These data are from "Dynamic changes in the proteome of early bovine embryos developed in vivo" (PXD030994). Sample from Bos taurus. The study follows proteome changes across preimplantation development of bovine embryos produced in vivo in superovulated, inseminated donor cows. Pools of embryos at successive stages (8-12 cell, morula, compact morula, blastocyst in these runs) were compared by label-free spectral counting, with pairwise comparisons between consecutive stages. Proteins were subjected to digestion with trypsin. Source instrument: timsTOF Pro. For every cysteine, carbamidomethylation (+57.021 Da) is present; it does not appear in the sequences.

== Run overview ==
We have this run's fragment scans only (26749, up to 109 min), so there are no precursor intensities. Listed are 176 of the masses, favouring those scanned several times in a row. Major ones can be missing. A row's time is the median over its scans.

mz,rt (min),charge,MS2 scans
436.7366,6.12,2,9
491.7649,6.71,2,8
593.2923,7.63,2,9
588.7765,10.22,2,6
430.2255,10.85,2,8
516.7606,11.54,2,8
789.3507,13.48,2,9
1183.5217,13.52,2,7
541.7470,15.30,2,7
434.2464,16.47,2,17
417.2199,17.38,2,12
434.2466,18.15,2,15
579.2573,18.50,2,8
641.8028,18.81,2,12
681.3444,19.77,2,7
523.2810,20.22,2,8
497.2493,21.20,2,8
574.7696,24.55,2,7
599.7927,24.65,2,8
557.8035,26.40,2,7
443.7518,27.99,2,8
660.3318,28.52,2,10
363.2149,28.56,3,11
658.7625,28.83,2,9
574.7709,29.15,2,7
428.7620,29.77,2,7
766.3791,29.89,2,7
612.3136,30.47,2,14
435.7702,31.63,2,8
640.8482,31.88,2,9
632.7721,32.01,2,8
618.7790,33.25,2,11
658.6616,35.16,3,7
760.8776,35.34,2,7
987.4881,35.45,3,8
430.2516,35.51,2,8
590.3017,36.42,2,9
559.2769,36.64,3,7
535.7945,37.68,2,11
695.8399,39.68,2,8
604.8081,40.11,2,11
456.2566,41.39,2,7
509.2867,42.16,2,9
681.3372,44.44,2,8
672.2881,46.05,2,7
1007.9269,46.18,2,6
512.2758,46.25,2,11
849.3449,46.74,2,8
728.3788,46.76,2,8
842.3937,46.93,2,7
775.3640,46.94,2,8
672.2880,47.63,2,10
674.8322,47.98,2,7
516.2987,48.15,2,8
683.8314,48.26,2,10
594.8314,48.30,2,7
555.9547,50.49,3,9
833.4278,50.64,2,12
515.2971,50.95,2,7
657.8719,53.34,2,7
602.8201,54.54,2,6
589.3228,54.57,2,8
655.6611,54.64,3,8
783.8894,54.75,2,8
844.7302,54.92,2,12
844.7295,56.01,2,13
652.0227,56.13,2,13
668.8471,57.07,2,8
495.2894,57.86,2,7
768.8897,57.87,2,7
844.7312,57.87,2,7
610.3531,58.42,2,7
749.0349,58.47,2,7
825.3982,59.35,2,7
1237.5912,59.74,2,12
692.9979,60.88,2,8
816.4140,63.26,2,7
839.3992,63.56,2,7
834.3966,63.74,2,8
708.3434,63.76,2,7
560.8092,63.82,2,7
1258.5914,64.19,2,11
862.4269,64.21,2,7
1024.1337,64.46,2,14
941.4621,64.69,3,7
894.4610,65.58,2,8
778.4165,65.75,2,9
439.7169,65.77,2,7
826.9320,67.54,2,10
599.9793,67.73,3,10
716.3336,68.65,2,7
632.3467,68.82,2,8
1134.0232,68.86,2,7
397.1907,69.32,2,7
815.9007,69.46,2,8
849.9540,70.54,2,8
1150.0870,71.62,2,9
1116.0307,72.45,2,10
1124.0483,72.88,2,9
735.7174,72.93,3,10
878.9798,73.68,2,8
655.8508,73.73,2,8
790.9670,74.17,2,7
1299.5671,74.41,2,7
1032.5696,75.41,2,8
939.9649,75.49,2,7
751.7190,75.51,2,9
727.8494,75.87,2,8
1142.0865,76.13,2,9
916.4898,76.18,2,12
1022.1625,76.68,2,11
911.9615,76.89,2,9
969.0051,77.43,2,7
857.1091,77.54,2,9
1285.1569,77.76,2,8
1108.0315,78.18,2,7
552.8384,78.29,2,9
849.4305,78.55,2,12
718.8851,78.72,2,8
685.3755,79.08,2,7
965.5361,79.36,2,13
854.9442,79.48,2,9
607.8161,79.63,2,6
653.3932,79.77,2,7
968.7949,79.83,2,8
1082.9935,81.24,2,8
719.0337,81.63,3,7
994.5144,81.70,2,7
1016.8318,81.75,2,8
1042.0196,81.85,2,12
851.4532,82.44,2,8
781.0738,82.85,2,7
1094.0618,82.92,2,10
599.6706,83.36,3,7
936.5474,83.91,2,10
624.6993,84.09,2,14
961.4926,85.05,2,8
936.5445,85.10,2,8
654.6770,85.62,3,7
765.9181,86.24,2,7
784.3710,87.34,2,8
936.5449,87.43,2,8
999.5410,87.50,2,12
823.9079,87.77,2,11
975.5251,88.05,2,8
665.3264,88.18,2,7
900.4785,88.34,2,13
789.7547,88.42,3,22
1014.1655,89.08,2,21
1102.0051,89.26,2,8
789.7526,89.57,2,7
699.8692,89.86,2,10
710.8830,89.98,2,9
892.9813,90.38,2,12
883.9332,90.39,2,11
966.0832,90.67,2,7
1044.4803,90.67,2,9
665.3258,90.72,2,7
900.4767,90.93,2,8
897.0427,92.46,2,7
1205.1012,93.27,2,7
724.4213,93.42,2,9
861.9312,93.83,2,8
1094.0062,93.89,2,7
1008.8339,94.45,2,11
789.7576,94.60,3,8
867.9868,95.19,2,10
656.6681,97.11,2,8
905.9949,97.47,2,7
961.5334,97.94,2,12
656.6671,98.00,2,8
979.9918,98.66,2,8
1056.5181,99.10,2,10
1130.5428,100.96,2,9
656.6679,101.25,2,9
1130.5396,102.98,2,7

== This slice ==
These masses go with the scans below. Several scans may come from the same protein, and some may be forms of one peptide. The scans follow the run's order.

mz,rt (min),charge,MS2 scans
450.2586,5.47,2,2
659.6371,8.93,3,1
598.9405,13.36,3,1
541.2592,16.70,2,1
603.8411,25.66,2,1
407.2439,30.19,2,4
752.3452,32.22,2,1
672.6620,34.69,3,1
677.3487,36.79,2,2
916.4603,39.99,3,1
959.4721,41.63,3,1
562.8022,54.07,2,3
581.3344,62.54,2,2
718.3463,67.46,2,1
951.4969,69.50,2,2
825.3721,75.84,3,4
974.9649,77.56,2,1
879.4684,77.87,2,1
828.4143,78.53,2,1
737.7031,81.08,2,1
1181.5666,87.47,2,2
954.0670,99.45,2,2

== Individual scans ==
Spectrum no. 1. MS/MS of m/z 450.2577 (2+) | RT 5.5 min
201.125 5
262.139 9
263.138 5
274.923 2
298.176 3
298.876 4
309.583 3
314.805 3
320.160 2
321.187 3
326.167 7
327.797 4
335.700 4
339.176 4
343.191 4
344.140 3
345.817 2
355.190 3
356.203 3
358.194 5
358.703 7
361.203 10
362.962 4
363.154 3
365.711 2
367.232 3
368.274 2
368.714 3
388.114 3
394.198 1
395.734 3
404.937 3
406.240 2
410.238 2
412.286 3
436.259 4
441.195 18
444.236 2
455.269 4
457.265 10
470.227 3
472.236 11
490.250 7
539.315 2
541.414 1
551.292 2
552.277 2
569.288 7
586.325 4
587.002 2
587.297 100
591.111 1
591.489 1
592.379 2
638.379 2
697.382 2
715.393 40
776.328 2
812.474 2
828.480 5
Marked peaks: 262.139 (y2 +DK), 361.203 (y3 +V), 490.250 (y4 +E), 587.297 (y5 +P), 715.393 (y6 +K), 358.194 (y6²⁺), 828.480 (y7 +L), 539.315 (b5), 638.379 (b6 +V), 343.191 (y3-H2O), 472.236 (y4-H2O), 569.288 (y5-H2O), 697.382 (y6-H2O), 326.167 (int(PEV)), 344.140 (int(EVD)), 441.195 (int(PEVD))
Peptide: ALKPEVDK
Estimated probability: 99%
Protein: Catenin alpha-1 (CTNNA1, Q3MHM6)

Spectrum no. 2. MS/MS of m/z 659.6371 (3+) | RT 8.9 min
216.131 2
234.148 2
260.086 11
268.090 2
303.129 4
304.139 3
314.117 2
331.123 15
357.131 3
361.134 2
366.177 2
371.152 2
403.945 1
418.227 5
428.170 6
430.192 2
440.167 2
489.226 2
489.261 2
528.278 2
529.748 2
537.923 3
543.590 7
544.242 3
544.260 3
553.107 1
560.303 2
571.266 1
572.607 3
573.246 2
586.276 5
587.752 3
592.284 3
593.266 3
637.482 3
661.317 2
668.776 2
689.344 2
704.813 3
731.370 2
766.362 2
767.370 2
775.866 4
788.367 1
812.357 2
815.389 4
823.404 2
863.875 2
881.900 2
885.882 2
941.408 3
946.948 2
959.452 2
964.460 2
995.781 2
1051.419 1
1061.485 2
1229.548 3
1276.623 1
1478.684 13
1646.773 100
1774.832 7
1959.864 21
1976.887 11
Marked peaks: 234.148 (y2 +SK), 418.227 (y4 +PS), 489.261 (y5 +A), 560.303 (y6 +A), 689.344 (y7 +E), 964.460 (y10 +SST), 1276.623 (y13 +SKP), 1478.684 (y15 +SD), 1646.773 (y17 +PA), 1774.832 (y19 +GA), 592.284 (y19³⁺), 260.086 (b3 +SDG), 331.123 (b4 +A), 428.170 (b5 +P), 216.131 (y2-H2O), 766.362 (y16-H2O²⁺), 815.389 (y17-NH3²⁺), 863.875 (b19-NH3²⁺), 303.129 (a4), 1976.887 (precursor), 361.134 (int(ASDS)), 371.152 (int(PASD)), 573.246 (int(PSSTEA)), 586.276 (int(PASDSK))
Peptide: SDGAPASDSKPSSTEAAPSSK
Estimated probability: 99%
Protein: Brain acid soluble protein 1 (BASP1, P80724)

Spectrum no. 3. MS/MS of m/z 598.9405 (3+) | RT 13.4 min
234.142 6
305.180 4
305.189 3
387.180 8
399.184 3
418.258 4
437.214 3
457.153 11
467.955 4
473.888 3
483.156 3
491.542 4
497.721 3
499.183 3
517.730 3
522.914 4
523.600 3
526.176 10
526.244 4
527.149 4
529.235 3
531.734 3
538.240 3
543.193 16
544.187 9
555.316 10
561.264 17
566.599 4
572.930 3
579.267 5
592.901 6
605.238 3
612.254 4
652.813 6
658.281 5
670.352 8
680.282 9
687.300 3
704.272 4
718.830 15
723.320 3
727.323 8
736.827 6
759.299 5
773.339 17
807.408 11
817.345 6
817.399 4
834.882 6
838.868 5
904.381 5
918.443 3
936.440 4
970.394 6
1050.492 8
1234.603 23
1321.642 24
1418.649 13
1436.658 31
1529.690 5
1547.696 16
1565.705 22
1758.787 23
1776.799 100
Marked peaks: 234.142 (y2 +SK), 305.180 (y3 +A), 418.258 (y4 +L), 555.316 (y5 +H), 670.352 (y6 +D), 807.408 (y7 +H), 936.440 (y8 +E), 1050.492 (y9 +N), 561.264 (y10²⁺ +A), 1234.603 (y11 +L), 1321.642 (y12 +S), 1436.658 (y13 +D), 718.830 (y13²⁺), 1565.705 (y14 +E), 918.443 (y8-H2O), 652.813 (y12-NH3²⁺), 1418.649 (y13-H2O), 1547.696 (y14-H2O), 457.153 (b4-NH3), 543.193 (b5-H2O), 544.187 (b5-NH3), 727.323 (b7-H2O), 970.394 (b9-H2O), 612.254 (b11-NH3²⁺), 680.282 (b12-H2O²⁺), 736.827 (b13-H2O²⁺), 387.180 (int(DSLA))
Peptide: QTEDSLANEHDHLASK
Estimated probability: 99%
Protein: Kinectin 1 (KTN1, A0AAA9SFW6)

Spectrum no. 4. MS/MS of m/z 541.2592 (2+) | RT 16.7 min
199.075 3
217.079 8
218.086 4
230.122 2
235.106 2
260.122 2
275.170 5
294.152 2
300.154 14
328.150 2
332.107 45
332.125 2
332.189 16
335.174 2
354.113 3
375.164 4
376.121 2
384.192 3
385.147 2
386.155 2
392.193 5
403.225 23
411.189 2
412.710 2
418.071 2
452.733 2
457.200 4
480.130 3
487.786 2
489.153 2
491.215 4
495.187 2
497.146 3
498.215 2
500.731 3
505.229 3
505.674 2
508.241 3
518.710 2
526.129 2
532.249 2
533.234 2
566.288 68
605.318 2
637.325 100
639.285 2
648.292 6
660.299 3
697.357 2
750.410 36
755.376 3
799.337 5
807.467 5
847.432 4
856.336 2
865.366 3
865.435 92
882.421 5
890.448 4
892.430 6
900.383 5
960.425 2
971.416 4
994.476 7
Marked peaks: 637.325 (y5), 750.410 (y6 +L), 865.435 (y7 +D), 994.476 (y8 +E), 217.079 (b2 +SE), 332.107 (b3 +D), 847.432 (y7-H2O), 532.249 (precursor-H2O²⁺)
Peptide: SEDLTDFVR
Estimated probability: 98%
Protein: MGAT4 family member D (MGAT4D, F1N4R7)

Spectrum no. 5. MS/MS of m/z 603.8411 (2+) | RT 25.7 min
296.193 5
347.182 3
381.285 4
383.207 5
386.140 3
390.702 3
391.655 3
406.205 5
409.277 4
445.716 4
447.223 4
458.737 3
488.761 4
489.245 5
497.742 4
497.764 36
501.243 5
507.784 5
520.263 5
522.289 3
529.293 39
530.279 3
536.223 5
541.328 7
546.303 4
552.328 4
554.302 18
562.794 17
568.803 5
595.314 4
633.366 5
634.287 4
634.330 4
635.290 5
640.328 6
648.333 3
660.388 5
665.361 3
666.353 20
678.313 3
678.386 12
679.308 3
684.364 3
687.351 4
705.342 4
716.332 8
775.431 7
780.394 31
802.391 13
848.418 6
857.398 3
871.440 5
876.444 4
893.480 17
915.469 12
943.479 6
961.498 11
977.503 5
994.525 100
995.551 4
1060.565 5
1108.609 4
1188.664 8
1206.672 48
Marked peaks: 529.293 (y5), 666.353 (y6 +H), 780.394 (y7 +N), 390.702 (y7²⁺), 893.480 (y8 +L), 994.525 (y9 +T), 497.764 (y9²⁺), 554.302 (y10²⁺ +L), 541.328 (b5), 678.386 (b6 +H), 775.431 (b7 +P), 961.498 (b9 +DA), 1060.565 (b10 +V), 648.333 (y6-H2O), 876.444 (y8-NH3), 977.503 (y9-NH3), 488.761 (y9-H2O²⁺), 489.245 (y9-NH3²⁺), 296.193 (b3-H2O), 409.277 (b4-H2O), 943.479 (b9-H2O), 1206.672 (precursor)
Peptide: VLTLNHPDAVK
Estimated probability: 99%
Protein: Geranylgeranyl pyrophosphate synthase (GGPS1, P56966)

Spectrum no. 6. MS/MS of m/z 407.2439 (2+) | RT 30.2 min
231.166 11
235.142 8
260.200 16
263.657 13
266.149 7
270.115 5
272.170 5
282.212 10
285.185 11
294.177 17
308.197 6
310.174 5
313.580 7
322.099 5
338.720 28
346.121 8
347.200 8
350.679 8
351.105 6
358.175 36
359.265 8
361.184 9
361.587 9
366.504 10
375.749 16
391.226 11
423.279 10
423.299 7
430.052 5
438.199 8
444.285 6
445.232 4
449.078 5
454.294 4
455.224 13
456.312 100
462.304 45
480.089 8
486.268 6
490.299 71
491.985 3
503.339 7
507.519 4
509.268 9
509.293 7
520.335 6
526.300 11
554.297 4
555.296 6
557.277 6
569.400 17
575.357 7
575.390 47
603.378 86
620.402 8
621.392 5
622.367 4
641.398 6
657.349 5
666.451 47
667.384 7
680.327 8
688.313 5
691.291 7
Marked peaks: 260.200 (y2 +IK), 359.265 (y3 +V), 456.312 (y4 +P), 569.400 (y5 +I), 666.451 (y6 +P), 358.175 (b3 +M(ox)PI), 455.224 (b4 +P), 554.297 (b5 +V), 667.384 (b6 +I), 490.299 (b5-CH4SO), 603.378 (b6-CH4SO), 526.300 (a5), 308.197 (int(PIP))
Peptide: M(ox)PIPVIK
Estimated probability: 99%
Protein: Fumarate hydratase, mitochondrial (FH, Q148D3)

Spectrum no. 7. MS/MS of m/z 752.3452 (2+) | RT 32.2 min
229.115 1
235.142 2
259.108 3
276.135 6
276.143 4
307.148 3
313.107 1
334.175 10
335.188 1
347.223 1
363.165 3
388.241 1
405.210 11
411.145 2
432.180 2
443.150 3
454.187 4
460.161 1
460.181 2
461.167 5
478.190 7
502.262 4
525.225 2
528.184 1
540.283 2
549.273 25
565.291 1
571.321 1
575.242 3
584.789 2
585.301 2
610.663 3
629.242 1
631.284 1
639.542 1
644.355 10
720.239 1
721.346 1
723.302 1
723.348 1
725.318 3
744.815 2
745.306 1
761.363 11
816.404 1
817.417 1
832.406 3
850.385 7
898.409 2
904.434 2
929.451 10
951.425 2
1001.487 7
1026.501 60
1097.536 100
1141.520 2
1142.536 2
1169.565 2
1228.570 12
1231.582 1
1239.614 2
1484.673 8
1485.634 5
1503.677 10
Marked peaks: 347.223 (y3 +SIK), 761.363 (y7), 832.406 (y8 +A), 929.451 (y9 +P), 1026.501 (y10 +P), 1141.520 (y11 +D), 1228.570 (y12 +S), 276.135 (b2 +FQ), 363.165 (b3 +S), 478.190 (b4 +D), 575.242 (b5 +P), 259.108 (b2-NH3), 460.181 (b4-H2O), 461.167 (b4-NH3), 725.318 (b7-H2O), 1503.677 (precursor)
Peptide: FQSDPPAPSDDSIK
Estimated probability: 99%
Protein: Heme-binding protein 1 (HEBP1, Q148C9)
Looks chimeric with: VYAAPPSGDPAVETK (2+), giving 334.175 (b3), 405.210 (b4), 502.262 (b5), 644.355 (y6), 816.404 (y8), 1097.536 (y11), 1239.614 (y13)

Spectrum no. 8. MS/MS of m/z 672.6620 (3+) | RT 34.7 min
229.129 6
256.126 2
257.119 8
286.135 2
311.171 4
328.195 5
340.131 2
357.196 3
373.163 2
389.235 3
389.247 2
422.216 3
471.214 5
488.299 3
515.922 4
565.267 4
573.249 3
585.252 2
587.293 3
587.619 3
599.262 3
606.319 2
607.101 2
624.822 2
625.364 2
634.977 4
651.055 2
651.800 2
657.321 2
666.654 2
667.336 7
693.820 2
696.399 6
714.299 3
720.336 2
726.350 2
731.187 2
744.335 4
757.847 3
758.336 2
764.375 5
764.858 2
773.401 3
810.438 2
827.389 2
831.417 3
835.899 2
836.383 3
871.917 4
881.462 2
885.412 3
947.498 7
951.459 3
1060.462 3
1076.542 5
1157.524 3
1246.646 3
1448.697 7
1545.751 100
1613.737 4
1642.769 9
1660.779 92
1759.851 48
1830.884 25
Marked peaks: 389.235 (y3 +LEK), 488.299 (y4 +V), 625.364 (y5 +H), 696.399 (y6 +A), 810.438 (y7 +N), 947.498 (y8 +H), 1076.542 (y9 +E), 1246.646 (y11 +GL), 667.336 (y12²⁺ +S), 1448.697 (y13 +D), 1545.751 (y14 +P), 1660.779 (y15 +D), 1759.851 (y16 +V), 1830.884 (y17 +A), 951.459 (y18²⁺ +A), 257.119 (b4), 471.214 (b6 +VD), 764.375 (y14-H2O²⁺), 764.858 (y14-NH3²⁺), 1642.769 (y15-H2O), 871.917 (y16-NH3²⁺), 229.129 (a4), 666.654 (precursor-H2O³⁺), 286.135 (int(AVD)), 599.262 (int(PDSGLE))
Peptide: GGAAVDPDSGLEHNAHVLEK
Estimated probability: 99%
Protein: Poly [ADP-ribose] polymerase 1 (PARP1, P18493)

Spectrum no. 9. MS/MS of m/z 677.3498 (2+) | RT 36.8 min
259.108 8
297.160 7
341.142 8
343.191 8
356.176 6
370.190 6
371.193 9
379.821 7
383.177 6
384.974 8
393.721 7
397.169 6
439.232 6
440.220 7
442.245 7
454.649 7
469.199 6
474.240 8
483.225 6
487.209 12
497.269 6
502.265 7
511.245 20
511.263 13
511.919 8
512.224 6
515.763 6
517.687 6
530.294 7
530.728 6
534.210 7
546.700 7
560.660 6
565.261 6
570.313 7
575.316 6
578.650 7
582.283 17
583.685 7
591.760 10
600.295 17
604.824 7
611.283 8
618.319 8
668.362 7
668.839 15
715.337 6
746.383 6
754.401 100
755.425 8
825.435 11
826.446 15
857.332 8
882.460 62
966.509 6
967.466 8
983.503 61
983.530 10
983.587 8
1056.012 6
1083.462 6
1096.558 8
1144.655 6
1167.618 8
Marked peaks: 754.401 (y7), 825.435 (y8 +A), 882.460 (y9 +G), 983.503 (y10 +T), 1167.618 (y12 +AL), 371.193 (b4), 600.295 (b7 +TGA), 575.316 (y12-H2O²⁺), 511.245 (b6-H2O), 582.283 (b7-H2O), 343.191 (a4), 668.839 (precursor-NH3²⁺)
Peptide: GEALTGAPLDNAPK
Estimated probability: 90%
Protein: Large ribosomal subunit protein bL12m (MRPL12, Q7YR75)

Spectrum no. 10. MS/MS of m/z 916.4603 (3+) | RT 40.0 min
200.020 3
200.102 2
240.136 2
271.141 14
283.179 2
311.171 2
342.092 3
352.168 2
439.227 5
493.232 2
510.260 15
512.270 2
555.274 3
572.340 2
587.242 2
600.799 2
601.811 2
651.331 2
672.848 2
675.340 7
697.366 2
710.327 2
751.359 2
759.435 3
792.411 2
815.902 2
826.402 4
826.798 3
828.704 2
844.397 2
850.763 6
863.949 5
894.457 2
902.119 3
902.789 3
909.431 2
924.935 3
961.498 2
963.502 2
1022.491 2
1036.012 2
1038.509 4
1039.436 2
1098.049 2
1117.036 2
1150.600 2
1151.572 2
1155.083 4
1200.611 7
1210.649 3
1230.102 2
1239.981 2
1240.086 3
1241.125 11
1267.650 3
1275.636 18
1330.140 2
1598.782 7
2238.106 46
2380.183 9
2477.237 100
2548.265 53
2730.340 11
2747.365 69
Marked peaks: 961.498 (y9), 1200.611 (y12 +PAA), 651.331 (y13²⁺ +T), 1598.782 (y16 +PAE), 863.949 (y17²⁺ +K), 2238.106 (y22), 1155.083 (y23²⁺ +A), 2380.183 (y24 +A), 2477.237 (y25 +P), 2548.265 (y26 +A), 200.102 (b2 +AQ), 271.141 (b3 +A), 439.227 (b5 +PA), 510.260 (b6 +A), 1230.102 (y25-H2O²⁺), 1330.140 (y27-NH3²⁺), 493.232 (b6-NH3), 2747.365 (precursor), 311.171 (int(APAA))
Peptide: AQAPAAPADEVKPAETPAANSDQTVAVK
Estimated probability: 90%
Protein: Brain acid soluble protein 1 (BASP1, P80724)

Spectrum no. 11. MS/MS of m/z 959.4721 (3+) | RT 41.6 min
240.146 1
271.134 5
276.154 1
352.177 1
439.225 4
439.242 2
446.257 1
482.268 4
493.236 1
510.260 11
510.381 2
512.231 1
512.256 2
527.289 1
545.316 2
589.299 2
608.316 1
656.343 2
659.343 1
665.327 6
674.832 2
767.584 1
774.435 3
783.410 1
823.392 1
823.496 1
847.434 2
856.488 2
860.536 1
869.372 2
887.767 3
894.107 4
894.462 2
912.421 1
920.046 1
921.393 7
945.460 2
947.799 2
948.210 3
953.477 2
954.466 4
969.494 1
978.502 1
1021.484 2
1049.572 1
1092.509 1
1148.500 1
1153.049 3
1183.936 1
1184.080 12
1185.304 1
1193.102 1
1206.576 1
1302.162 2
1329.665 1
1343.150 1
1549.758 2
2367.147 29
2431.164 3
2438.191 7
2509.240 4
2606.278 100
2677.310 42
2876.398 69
Against scan 10, the neutral mass is about 129.04 Da heavier. The peaks in common include that scan's b3, b5 and b6. Shifted by that mass: scan 10's y12 to 1329.665 (y13 here), y22 to 2367.147 (y23 here), y24 to 2509.240 (y25 here), y25 to 2606.278 (y26 here), y26 to 2677.310 (y27 here).
Marked peaks: 276.154 (y2 +KE), 446.257 (y4 +AV), 545.316 (y5 +V), 774.435 (y7 +QT), 1329.665 (y13), 665.327 (y13²⁺), 2367.147 (y23), 1184.080 (y23²⁺), 2438.191 (y24 +A), 2509.240 (y25 +A), 2606.278 (y26 +P), 2677.310 (y27 +A), 271.134 (b3 +AQA), 439.225 (b5 +PA), 510.260 (b6 +A), 1021.484 (b11), 659.343 (b14²⁺ +KPA), 2431.164 (b25), 969.494 (y19-NH3²⁺), 493.236 (b6-NH3), 589.299 (b7-H2O), 482.268 (a6), 953.477 (precursor-H2O³⁺), 2876.398 (precursor), 512.231 (int(PADEV))
Peptide: AQAPAAPADEVKPAETPAANSDQTVAVKE
Estimated probability: 90%
Protein: Brain acid soluble protein 1 (BASP1, P80724)

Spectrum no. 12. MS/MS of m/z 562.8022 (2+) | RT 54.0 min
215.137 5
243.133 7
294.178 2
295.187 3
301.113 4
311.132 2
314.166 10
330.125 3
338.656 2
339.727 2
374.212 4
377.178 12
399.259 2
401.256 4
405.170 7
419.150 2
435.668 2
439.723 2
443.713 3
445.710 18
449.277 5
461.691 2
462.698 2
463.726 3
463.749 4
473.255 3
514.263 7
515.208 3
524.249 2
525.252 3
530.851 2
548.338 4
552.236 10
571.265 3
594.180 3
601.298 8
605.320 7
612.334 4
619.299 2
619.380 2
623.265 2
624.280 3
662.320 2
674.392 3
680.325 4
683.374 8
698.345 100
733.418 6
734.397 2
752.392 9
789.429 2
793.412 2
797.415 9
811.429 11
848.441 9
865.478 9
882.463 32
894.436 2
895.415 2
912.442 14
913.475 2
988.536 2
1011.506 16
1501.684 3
Marked peaks: 294.178 (y2 +FK), 514.263 (y4 +GY), 601.298 (y5 +S), 698.345 (y6 +P), 811.429 (y7 +I), 882.463 (y8 +A), 1011.506 (y9 +E), 243.133 (b2 +IE), 314.166 (b3 +A), 680.325 (y6-H2O), 793.412 (y7-H2O), 215.137 (a2)
Peptide: IEAIPSGYFK
Estimated probability: 99%
Protein: Prolargin (PRELP, Q9GKN8)

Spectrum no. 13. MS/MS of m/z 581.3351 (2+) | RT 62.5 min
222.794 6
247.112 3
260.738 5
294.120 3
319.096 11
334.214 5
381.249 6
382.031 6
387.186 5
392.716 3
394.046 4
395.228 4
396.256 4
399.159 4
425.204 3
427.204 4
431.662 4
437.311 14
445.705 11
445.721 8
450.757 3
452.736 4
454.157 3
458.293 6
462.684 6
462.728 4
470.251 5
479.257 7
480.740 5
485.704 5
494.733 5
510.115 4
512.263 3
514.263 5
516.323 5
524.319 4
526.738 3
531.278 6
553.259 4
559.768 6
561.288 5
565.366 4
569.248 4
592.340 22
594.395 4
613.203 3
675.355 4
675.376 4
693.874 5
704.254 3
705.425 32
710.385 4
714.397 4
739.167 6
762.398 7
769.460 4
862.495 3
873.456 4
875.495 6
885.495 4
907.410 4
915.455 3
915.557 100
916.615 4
Marked peaks: 479.257 (y4), 592.340 (y5 +I), 705.425 (y6 +I), 915.557 (y8 +PL), 247.112 (b2 +VM(ox)), 437.311 (int(PLII)), 565.366 (int(PLIIQ))
Peptide: VM(ox)PLIIQGFK
Estimated probability: 90%
Protein: Selenide, water dikinase 1 (SEPHS1, Q0VC82)

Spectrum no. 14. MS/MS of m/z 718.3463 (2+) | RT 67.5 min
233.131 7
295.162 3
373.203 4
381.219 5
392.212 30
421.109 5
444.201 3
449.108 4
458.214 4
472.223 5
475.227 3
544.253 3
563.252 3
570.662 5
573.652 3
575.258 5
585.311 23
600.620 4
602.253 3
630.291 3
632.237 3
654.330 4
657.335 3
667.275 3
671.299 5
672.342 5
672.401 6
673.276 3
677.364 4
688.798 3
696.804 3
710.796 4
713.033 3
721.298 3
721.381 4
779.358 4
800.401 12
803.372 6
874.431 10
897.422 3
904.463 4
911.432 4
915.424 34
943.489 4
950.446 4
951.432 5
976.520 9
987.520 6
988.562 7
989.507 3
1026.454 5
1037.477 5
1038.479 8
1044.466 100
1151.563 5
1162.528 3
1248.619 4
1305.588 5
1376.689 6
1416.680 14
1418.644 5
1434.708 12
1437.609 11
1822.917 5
Marked peaks: 295.162 (y2 +YL), 392.212 (y3 +P), 472.223 (b3 +RWE), 585.311 (b4 +L), 672.342 (b5 +S), 800.401 (b6 +Q), 915.424 (b7 +D), 458.214 (b7²⁺), 1044.466 (b8 +E), 654.330 (b5-H2O), 897.422 (b7-H2O), 1026.454 (b8-H2O)
Peptide: RWELSQDEPYL
Estimated probability: 99%
Protein: NADH dehydrogenase [ubiquinone] 1 alpha subcomplex subunit 7 (NDUFA7, Q05752)

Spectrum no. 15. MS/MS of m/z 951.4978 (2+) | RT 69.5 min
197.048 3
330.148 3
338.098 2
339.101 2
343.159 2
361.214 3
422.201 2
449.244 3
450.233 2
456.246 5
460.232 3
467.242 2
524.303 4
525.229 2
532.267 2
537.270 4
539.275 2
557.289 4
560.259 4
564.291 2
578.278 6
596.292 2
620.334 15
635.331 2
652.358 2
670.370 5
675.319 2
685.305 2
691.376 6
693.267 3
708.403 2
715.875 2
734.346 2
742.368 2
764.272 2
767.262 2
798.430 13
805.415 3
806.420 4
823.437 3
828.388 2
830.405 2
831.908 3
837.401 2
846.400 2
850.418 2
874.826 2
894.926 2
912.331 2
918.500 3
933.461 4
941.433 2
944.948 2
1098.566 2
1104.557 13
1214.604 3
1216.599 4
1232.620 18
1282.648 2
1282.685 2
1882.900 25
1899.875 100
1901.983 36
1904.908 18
Marked peaks: 620.334 (y5), 691.376 (y6 +A), 805.415 (y7 +N), 918.500 (y8 +L), 1104.557 (y10 +GE), 1232.620 (y11 +Q), 456.246 (b4), 557.289 (b5 +T), 670.370 (b6 +I), 798.430 (b7 +Q), 1282.648 (b12), 1214.604 (y11-H2O), 539.275 (b5-H2O), 652.358 (b6-H2O), 1901.983 (precursor)
Peptide: VQLDTIQGELNAPTQFK
Estimated probability: 98%
Protein: 54 kDa nucleoporin (NUP54, A0AAA9TE19)

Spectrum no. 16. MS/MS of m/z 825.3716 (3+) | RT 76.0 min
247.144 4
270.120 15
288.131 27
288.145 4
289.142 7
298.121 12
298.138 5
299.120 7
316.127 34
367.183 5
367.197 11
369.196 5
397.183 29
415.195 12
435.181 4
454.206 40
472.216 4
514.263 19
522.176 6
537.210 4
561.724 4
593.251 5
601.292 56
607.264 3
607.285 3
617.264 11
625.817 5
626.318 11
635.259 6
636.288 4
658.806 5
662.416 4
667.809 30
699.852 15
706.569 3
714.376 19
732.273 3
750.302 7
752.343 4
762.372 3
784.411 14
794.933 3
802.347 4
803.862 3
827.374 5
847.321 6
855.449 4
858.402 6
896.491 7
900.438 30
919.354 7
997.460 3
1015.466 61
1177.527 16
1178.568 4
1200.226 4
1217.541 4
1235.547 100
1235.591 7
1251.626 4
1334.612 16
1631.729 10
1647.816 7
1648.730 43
Marked peaks: none made
Peptide: not identified

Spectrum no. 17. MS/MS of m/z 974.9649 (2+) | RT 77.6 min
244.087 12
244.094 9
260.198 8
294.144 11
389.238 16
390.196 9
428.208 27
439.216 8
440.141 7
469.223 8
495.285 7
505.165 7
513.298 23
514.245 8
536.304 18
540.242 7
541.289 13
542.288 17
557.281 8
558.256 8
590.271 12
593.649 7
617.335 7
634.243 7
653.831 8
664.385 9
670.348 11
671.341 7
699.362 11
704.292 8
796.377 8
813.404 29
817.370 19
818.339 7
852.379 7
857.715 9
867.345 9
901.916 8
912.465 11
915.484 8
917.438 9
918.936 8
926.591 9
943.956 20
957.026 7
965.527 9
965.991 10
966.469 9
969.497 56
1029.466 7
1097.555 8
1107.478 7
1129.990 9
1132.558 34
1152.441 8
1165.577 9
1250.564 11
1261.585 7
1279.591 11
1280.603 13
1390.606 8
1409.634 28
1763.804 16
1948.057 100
Marked peaks: 260.198 (y2 +IK), 389.238 (y3 +E), 536.304 (y4 +F), 699.362 (y5 +Y), 813.404 (y6 +N), 912.465 (y7 +V), 969.497 (y8 +G), 1132.558 (y9 +Y), 1279.591 (y10 +M(ox)), 428.208 (b4), 541.289 (b5 +L), 670.348 (b6 +E), 817.370 (b7 +M(ox)), 1250.564 (b11), 796.377 (y6-NH3), 1261.585 (y10-H2O), 1390.606 (y11-H2O), 513.298 (a5), 966.469 (precursor-NH3²⁺), 1280.603 (y10 M+1)
Peptide: IAQDLEM(ox)YGVNYFEIK
Estimated probability: 99%
Protein: Radixin (RDX, Q32LP2)

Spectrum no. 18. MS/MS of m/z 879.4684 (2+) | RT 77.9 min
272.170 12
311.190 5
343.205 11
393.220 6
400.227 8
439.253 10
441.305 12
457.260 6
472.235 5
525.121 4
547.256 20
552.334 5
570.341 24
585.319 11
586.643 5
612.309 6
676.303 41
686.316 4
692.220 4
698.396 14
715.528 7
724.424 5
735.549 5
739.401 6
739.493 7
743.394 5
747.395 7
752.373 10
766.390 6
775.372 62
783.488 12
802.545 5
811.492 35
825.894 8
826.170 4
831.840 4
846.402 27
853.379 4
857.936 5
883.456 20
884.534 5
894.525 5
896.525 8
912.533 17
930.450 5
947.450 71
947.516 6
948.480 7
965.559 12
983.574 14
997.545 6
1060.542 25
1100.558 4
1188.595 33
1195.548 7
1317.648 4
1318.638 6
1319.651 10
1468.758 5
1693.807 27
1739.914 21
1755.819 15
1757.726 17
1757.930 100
Marked peaks: 272.170 (y2 +PR), 343.205 (y3 +A), 400.227 (y4 +G), 547.256 (y5 +M(ox)), 676.303 (y6 +E), 775.372 (y7 +V), 846.402 (y8 +A), 947.450 (y9 +T), 1060.542 (y10 +L), 1188.595 (y11 +Q), 1317.648 (y12 +E), 766.390 (y14²⁺ +TL), 441.305 (b4), 570.341 (b5 +E), 698.396 (b6 +Q), 811.492 (b7 +L), 912.533 (b8 +T), 983.574 (b9 +A), 612.309 (y6-CH4SO), 883.456 (y9-CH4SO), 930.450 (y9-NH3), 552.334 (b5-H2O), 894.525 (b8-H2O), 965.559 (b9-H2O), 1468.758 (b14-H2O), 783.488 (a7), 884.534 (a8), 1757.930 (precursor), 457.260 (int(LTLE)), 472.235 (int(TLEQ))
Peptide: LLTLEQLTAVEM(ox)GAPR
Estimated probability: 99%
Protein: U8 snoRNA-decapping enzyme (NUDT16, A1A4Q9)

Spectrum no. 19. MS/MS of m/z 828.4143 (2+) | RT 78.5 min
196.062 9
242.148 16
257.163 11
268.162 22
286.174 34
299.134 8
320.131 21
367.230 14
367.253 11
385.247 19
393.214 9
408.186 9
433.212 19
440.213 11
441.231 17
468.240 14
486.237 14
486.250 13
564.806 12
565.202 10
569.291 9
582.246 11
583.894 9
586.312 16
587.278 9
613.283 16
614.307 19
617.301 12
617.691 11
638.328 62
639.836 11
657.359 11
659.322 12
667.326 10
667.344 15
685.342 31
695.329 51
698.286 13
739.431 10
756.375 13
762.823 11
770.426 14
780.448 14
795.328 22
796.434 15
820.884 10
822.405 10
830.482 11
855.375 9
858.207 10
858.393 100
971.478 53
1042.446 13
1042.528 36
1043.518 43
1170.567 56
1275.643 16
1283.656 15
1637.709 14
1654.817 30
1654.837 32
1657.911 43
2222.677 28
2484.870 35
Marked peaks: 582.246 (y4), 695.329 (y5 +L), 858.393 (y6 +Y), 971.478 (y7 +L), 486.237 (y7²⁺), 1042.528 (y8 +A), 1170.567 (y9 +Q), 1283.656 (y10 +L), 756.375 (y12²⁺ +LD), 486.250 (b5), 614.307 (b6 +Q), 685.342 (b7 +A), 468.240 (b5-H2O), 667.344 (b7-H2O), 586.312 (a6)
Peptide: GSLDLQALYLDEYR
Estimated probability: 99%
Protein: Semaphorin 3G (SEMA3G, G3MYK9)

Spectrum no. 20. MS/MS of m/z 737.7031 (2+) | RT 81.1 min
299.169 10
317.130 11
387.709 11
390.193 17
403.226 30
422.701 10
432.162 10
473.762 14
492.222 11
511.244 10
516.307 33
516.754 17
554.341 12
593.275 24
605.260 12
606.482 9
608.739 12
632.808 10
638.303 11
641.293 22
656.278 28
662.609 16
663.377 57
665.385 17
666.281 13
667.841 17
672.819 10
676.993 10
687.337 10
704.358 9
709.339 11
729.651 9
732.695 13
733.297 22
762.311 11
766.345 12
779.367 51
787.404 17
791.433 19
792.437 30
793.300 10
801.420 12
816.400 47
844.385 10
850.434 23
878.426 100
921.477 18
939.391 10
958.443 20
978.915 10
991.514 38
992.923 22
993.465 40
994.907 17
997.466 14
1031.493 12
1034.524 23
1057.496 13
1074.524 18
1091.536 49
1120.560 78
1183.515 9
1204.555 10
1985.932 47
Marked peaks: none made
Peptide: no peptide assigned

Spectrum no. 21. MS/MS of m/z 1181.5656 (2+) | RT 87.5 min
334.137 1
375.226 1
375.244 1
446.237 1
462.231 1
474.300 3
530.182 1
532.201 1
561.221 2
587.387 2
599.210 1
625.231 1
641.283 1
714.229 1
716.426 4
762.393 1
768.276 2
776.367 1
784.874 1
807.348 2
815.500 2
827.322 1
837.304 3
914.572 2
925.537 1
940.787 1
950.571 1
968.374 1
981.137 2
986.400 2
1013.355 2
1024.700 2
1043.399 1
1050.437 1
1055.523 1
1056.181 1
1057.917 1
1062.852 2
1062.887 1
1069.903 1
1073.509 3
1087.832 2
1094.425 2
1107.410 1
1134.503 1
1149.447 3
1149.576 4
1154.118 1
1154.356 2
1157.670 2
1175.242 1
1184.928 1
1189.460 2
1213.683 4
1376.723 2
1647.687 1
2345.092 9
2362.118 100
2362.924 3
Marked peaks: 375.226 (y3 +TVR), 474.300 (y4 +V), 587.387 (y5 +L), 716.426 (y6 +E), 815.500 (y7 +V), 914.572 (y8 +V), 1213.683 (y12), 1376.723 (y13 +Y), 334.137 (b3 +FAD), 986.400 (b8), 1149.447 (b9 +Y), 532.201 (b5-CH4SO), 968.374 (b8-H2O), 1189.460 (b10-NH3), 2362.118 (precursor)
Peptide: FADDM(ox)YNLYGGNAVVELVTVR
Estimated probability: 90%
Protein: Renin receptor (ATP6AP2, P81134)

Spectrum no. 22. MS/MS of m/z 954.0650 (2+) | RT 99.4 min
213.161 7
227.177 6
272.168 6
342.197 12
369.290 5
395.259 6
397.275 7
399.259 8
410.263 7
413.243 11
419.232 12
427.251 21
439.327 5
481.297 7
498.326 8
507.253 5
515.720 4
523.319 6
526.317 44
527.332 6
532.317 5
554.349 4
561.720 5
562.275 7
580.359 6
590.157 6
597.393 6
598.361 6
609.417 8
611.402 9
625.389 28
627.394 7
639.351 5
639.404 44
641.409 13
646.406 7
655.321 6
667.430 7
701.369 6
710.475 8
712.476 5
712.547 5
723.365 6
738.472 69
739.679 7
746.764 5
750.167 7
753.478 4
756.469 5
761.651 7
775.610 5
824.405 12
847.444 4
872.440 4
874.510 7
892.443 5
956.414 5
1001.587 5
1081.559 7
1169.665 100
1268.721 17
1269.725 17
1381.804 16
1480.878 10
Marked peaks: 272.168 (y2 +PR), 419.232 (y3 +F), 532.317 (y4 +L), 1001.587 (y8), 1169.665 (y10 +PA), 1268.721 (y11 +V), 1381.804 (y12 +I), 1480.878 (y13 +V), 427.251 (b4), 526.317 (b5 +V), 639.404 (b6 +I), 738.472 (b7 +V), 399.259 (a4), 498.326 (a5), 710.475 (a7), 342.197 (int(LEV)), 1269.725 (y11 M+1)
Peptide: LALEVIVPAQLDILFPR
Estimated probability: 90%
Protein: Semaphorin 3G (SEMA3G, G3MYK9)

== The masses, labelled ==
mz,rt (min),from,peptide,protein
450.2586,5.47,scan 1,ALKPEVDK,CTNNA1
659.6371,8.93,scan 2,SDGAPASDSKPSSTEAAPSSK,BASP1
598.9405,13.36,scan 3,QTEDSLANEHDHLASK,KTN1
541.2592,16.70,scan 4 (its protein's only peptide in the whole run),SEDLTDFVR,MGAT4D (rests on one peptide)
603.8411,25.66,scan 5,VLTLNHPDAVK,GGPS1
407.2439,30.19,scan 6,M(ox)PIPVIK,"Fumarate hydratase, mitochondrial (Q148D3)"
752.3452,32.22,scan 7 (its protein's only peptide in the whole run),FQSDPPAPSDDSIK,HEBP1 (rests on one peptide)
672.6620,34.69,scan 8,GGAAVDPDSGLEHNAHVLEK,PARP1
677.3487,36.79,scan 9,GEALTGAPLDNAPK,MRPL12
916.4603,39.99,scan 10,AQAPAAPADEVKPAETPAANSDQTVAVK,BASP1
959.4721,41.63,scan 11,AQAPAAPADEVKPAETPAANSDQTVAVKE,BASP1
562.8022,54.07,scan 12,IEAIPSGYFK,PRELP
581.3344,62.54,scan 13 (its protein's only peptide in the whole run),VM(ox)PLIIQGFK,SEPHS1 (rests on one peptide)
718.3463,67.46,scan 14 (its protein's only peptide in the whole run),RWELSQDEPYL,NDUFA7 (rests on one peptide)
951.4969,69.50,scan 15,VQLDTIQGELNAPTQFK,NUP54
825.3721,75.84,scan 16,not assigned,-
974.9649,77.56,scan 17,IAQDLEM(ox)YGVNYFEIK,RDX
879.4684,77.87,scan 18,LLTLEQLTAVEM(ox)GAPR,NUDT16
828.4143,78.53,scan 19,GSLDLQALYLDEYR,SEMA3G
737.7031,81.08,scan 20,not assigned,-
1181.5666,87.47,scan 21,FADDM(ox)YNLYGGNAVVELVTVR,ATP6AP2
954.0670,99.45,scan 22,LALEVIVPAQLDILFPR,SEMA3G

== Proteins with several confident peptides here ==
- Scans 2, 10 and 11: 3 peptides of Brain acid soluble protein 1 (BASP1, P80724). These scans cover residues 164-184 and 199-227 of its 227 residues.
- Scans 19 and 22: 2 peptides of Semaphorin 3G (SEMA3G, G3MYK9). These scans cover residues 52-65 and 668-684 of its 770 residues.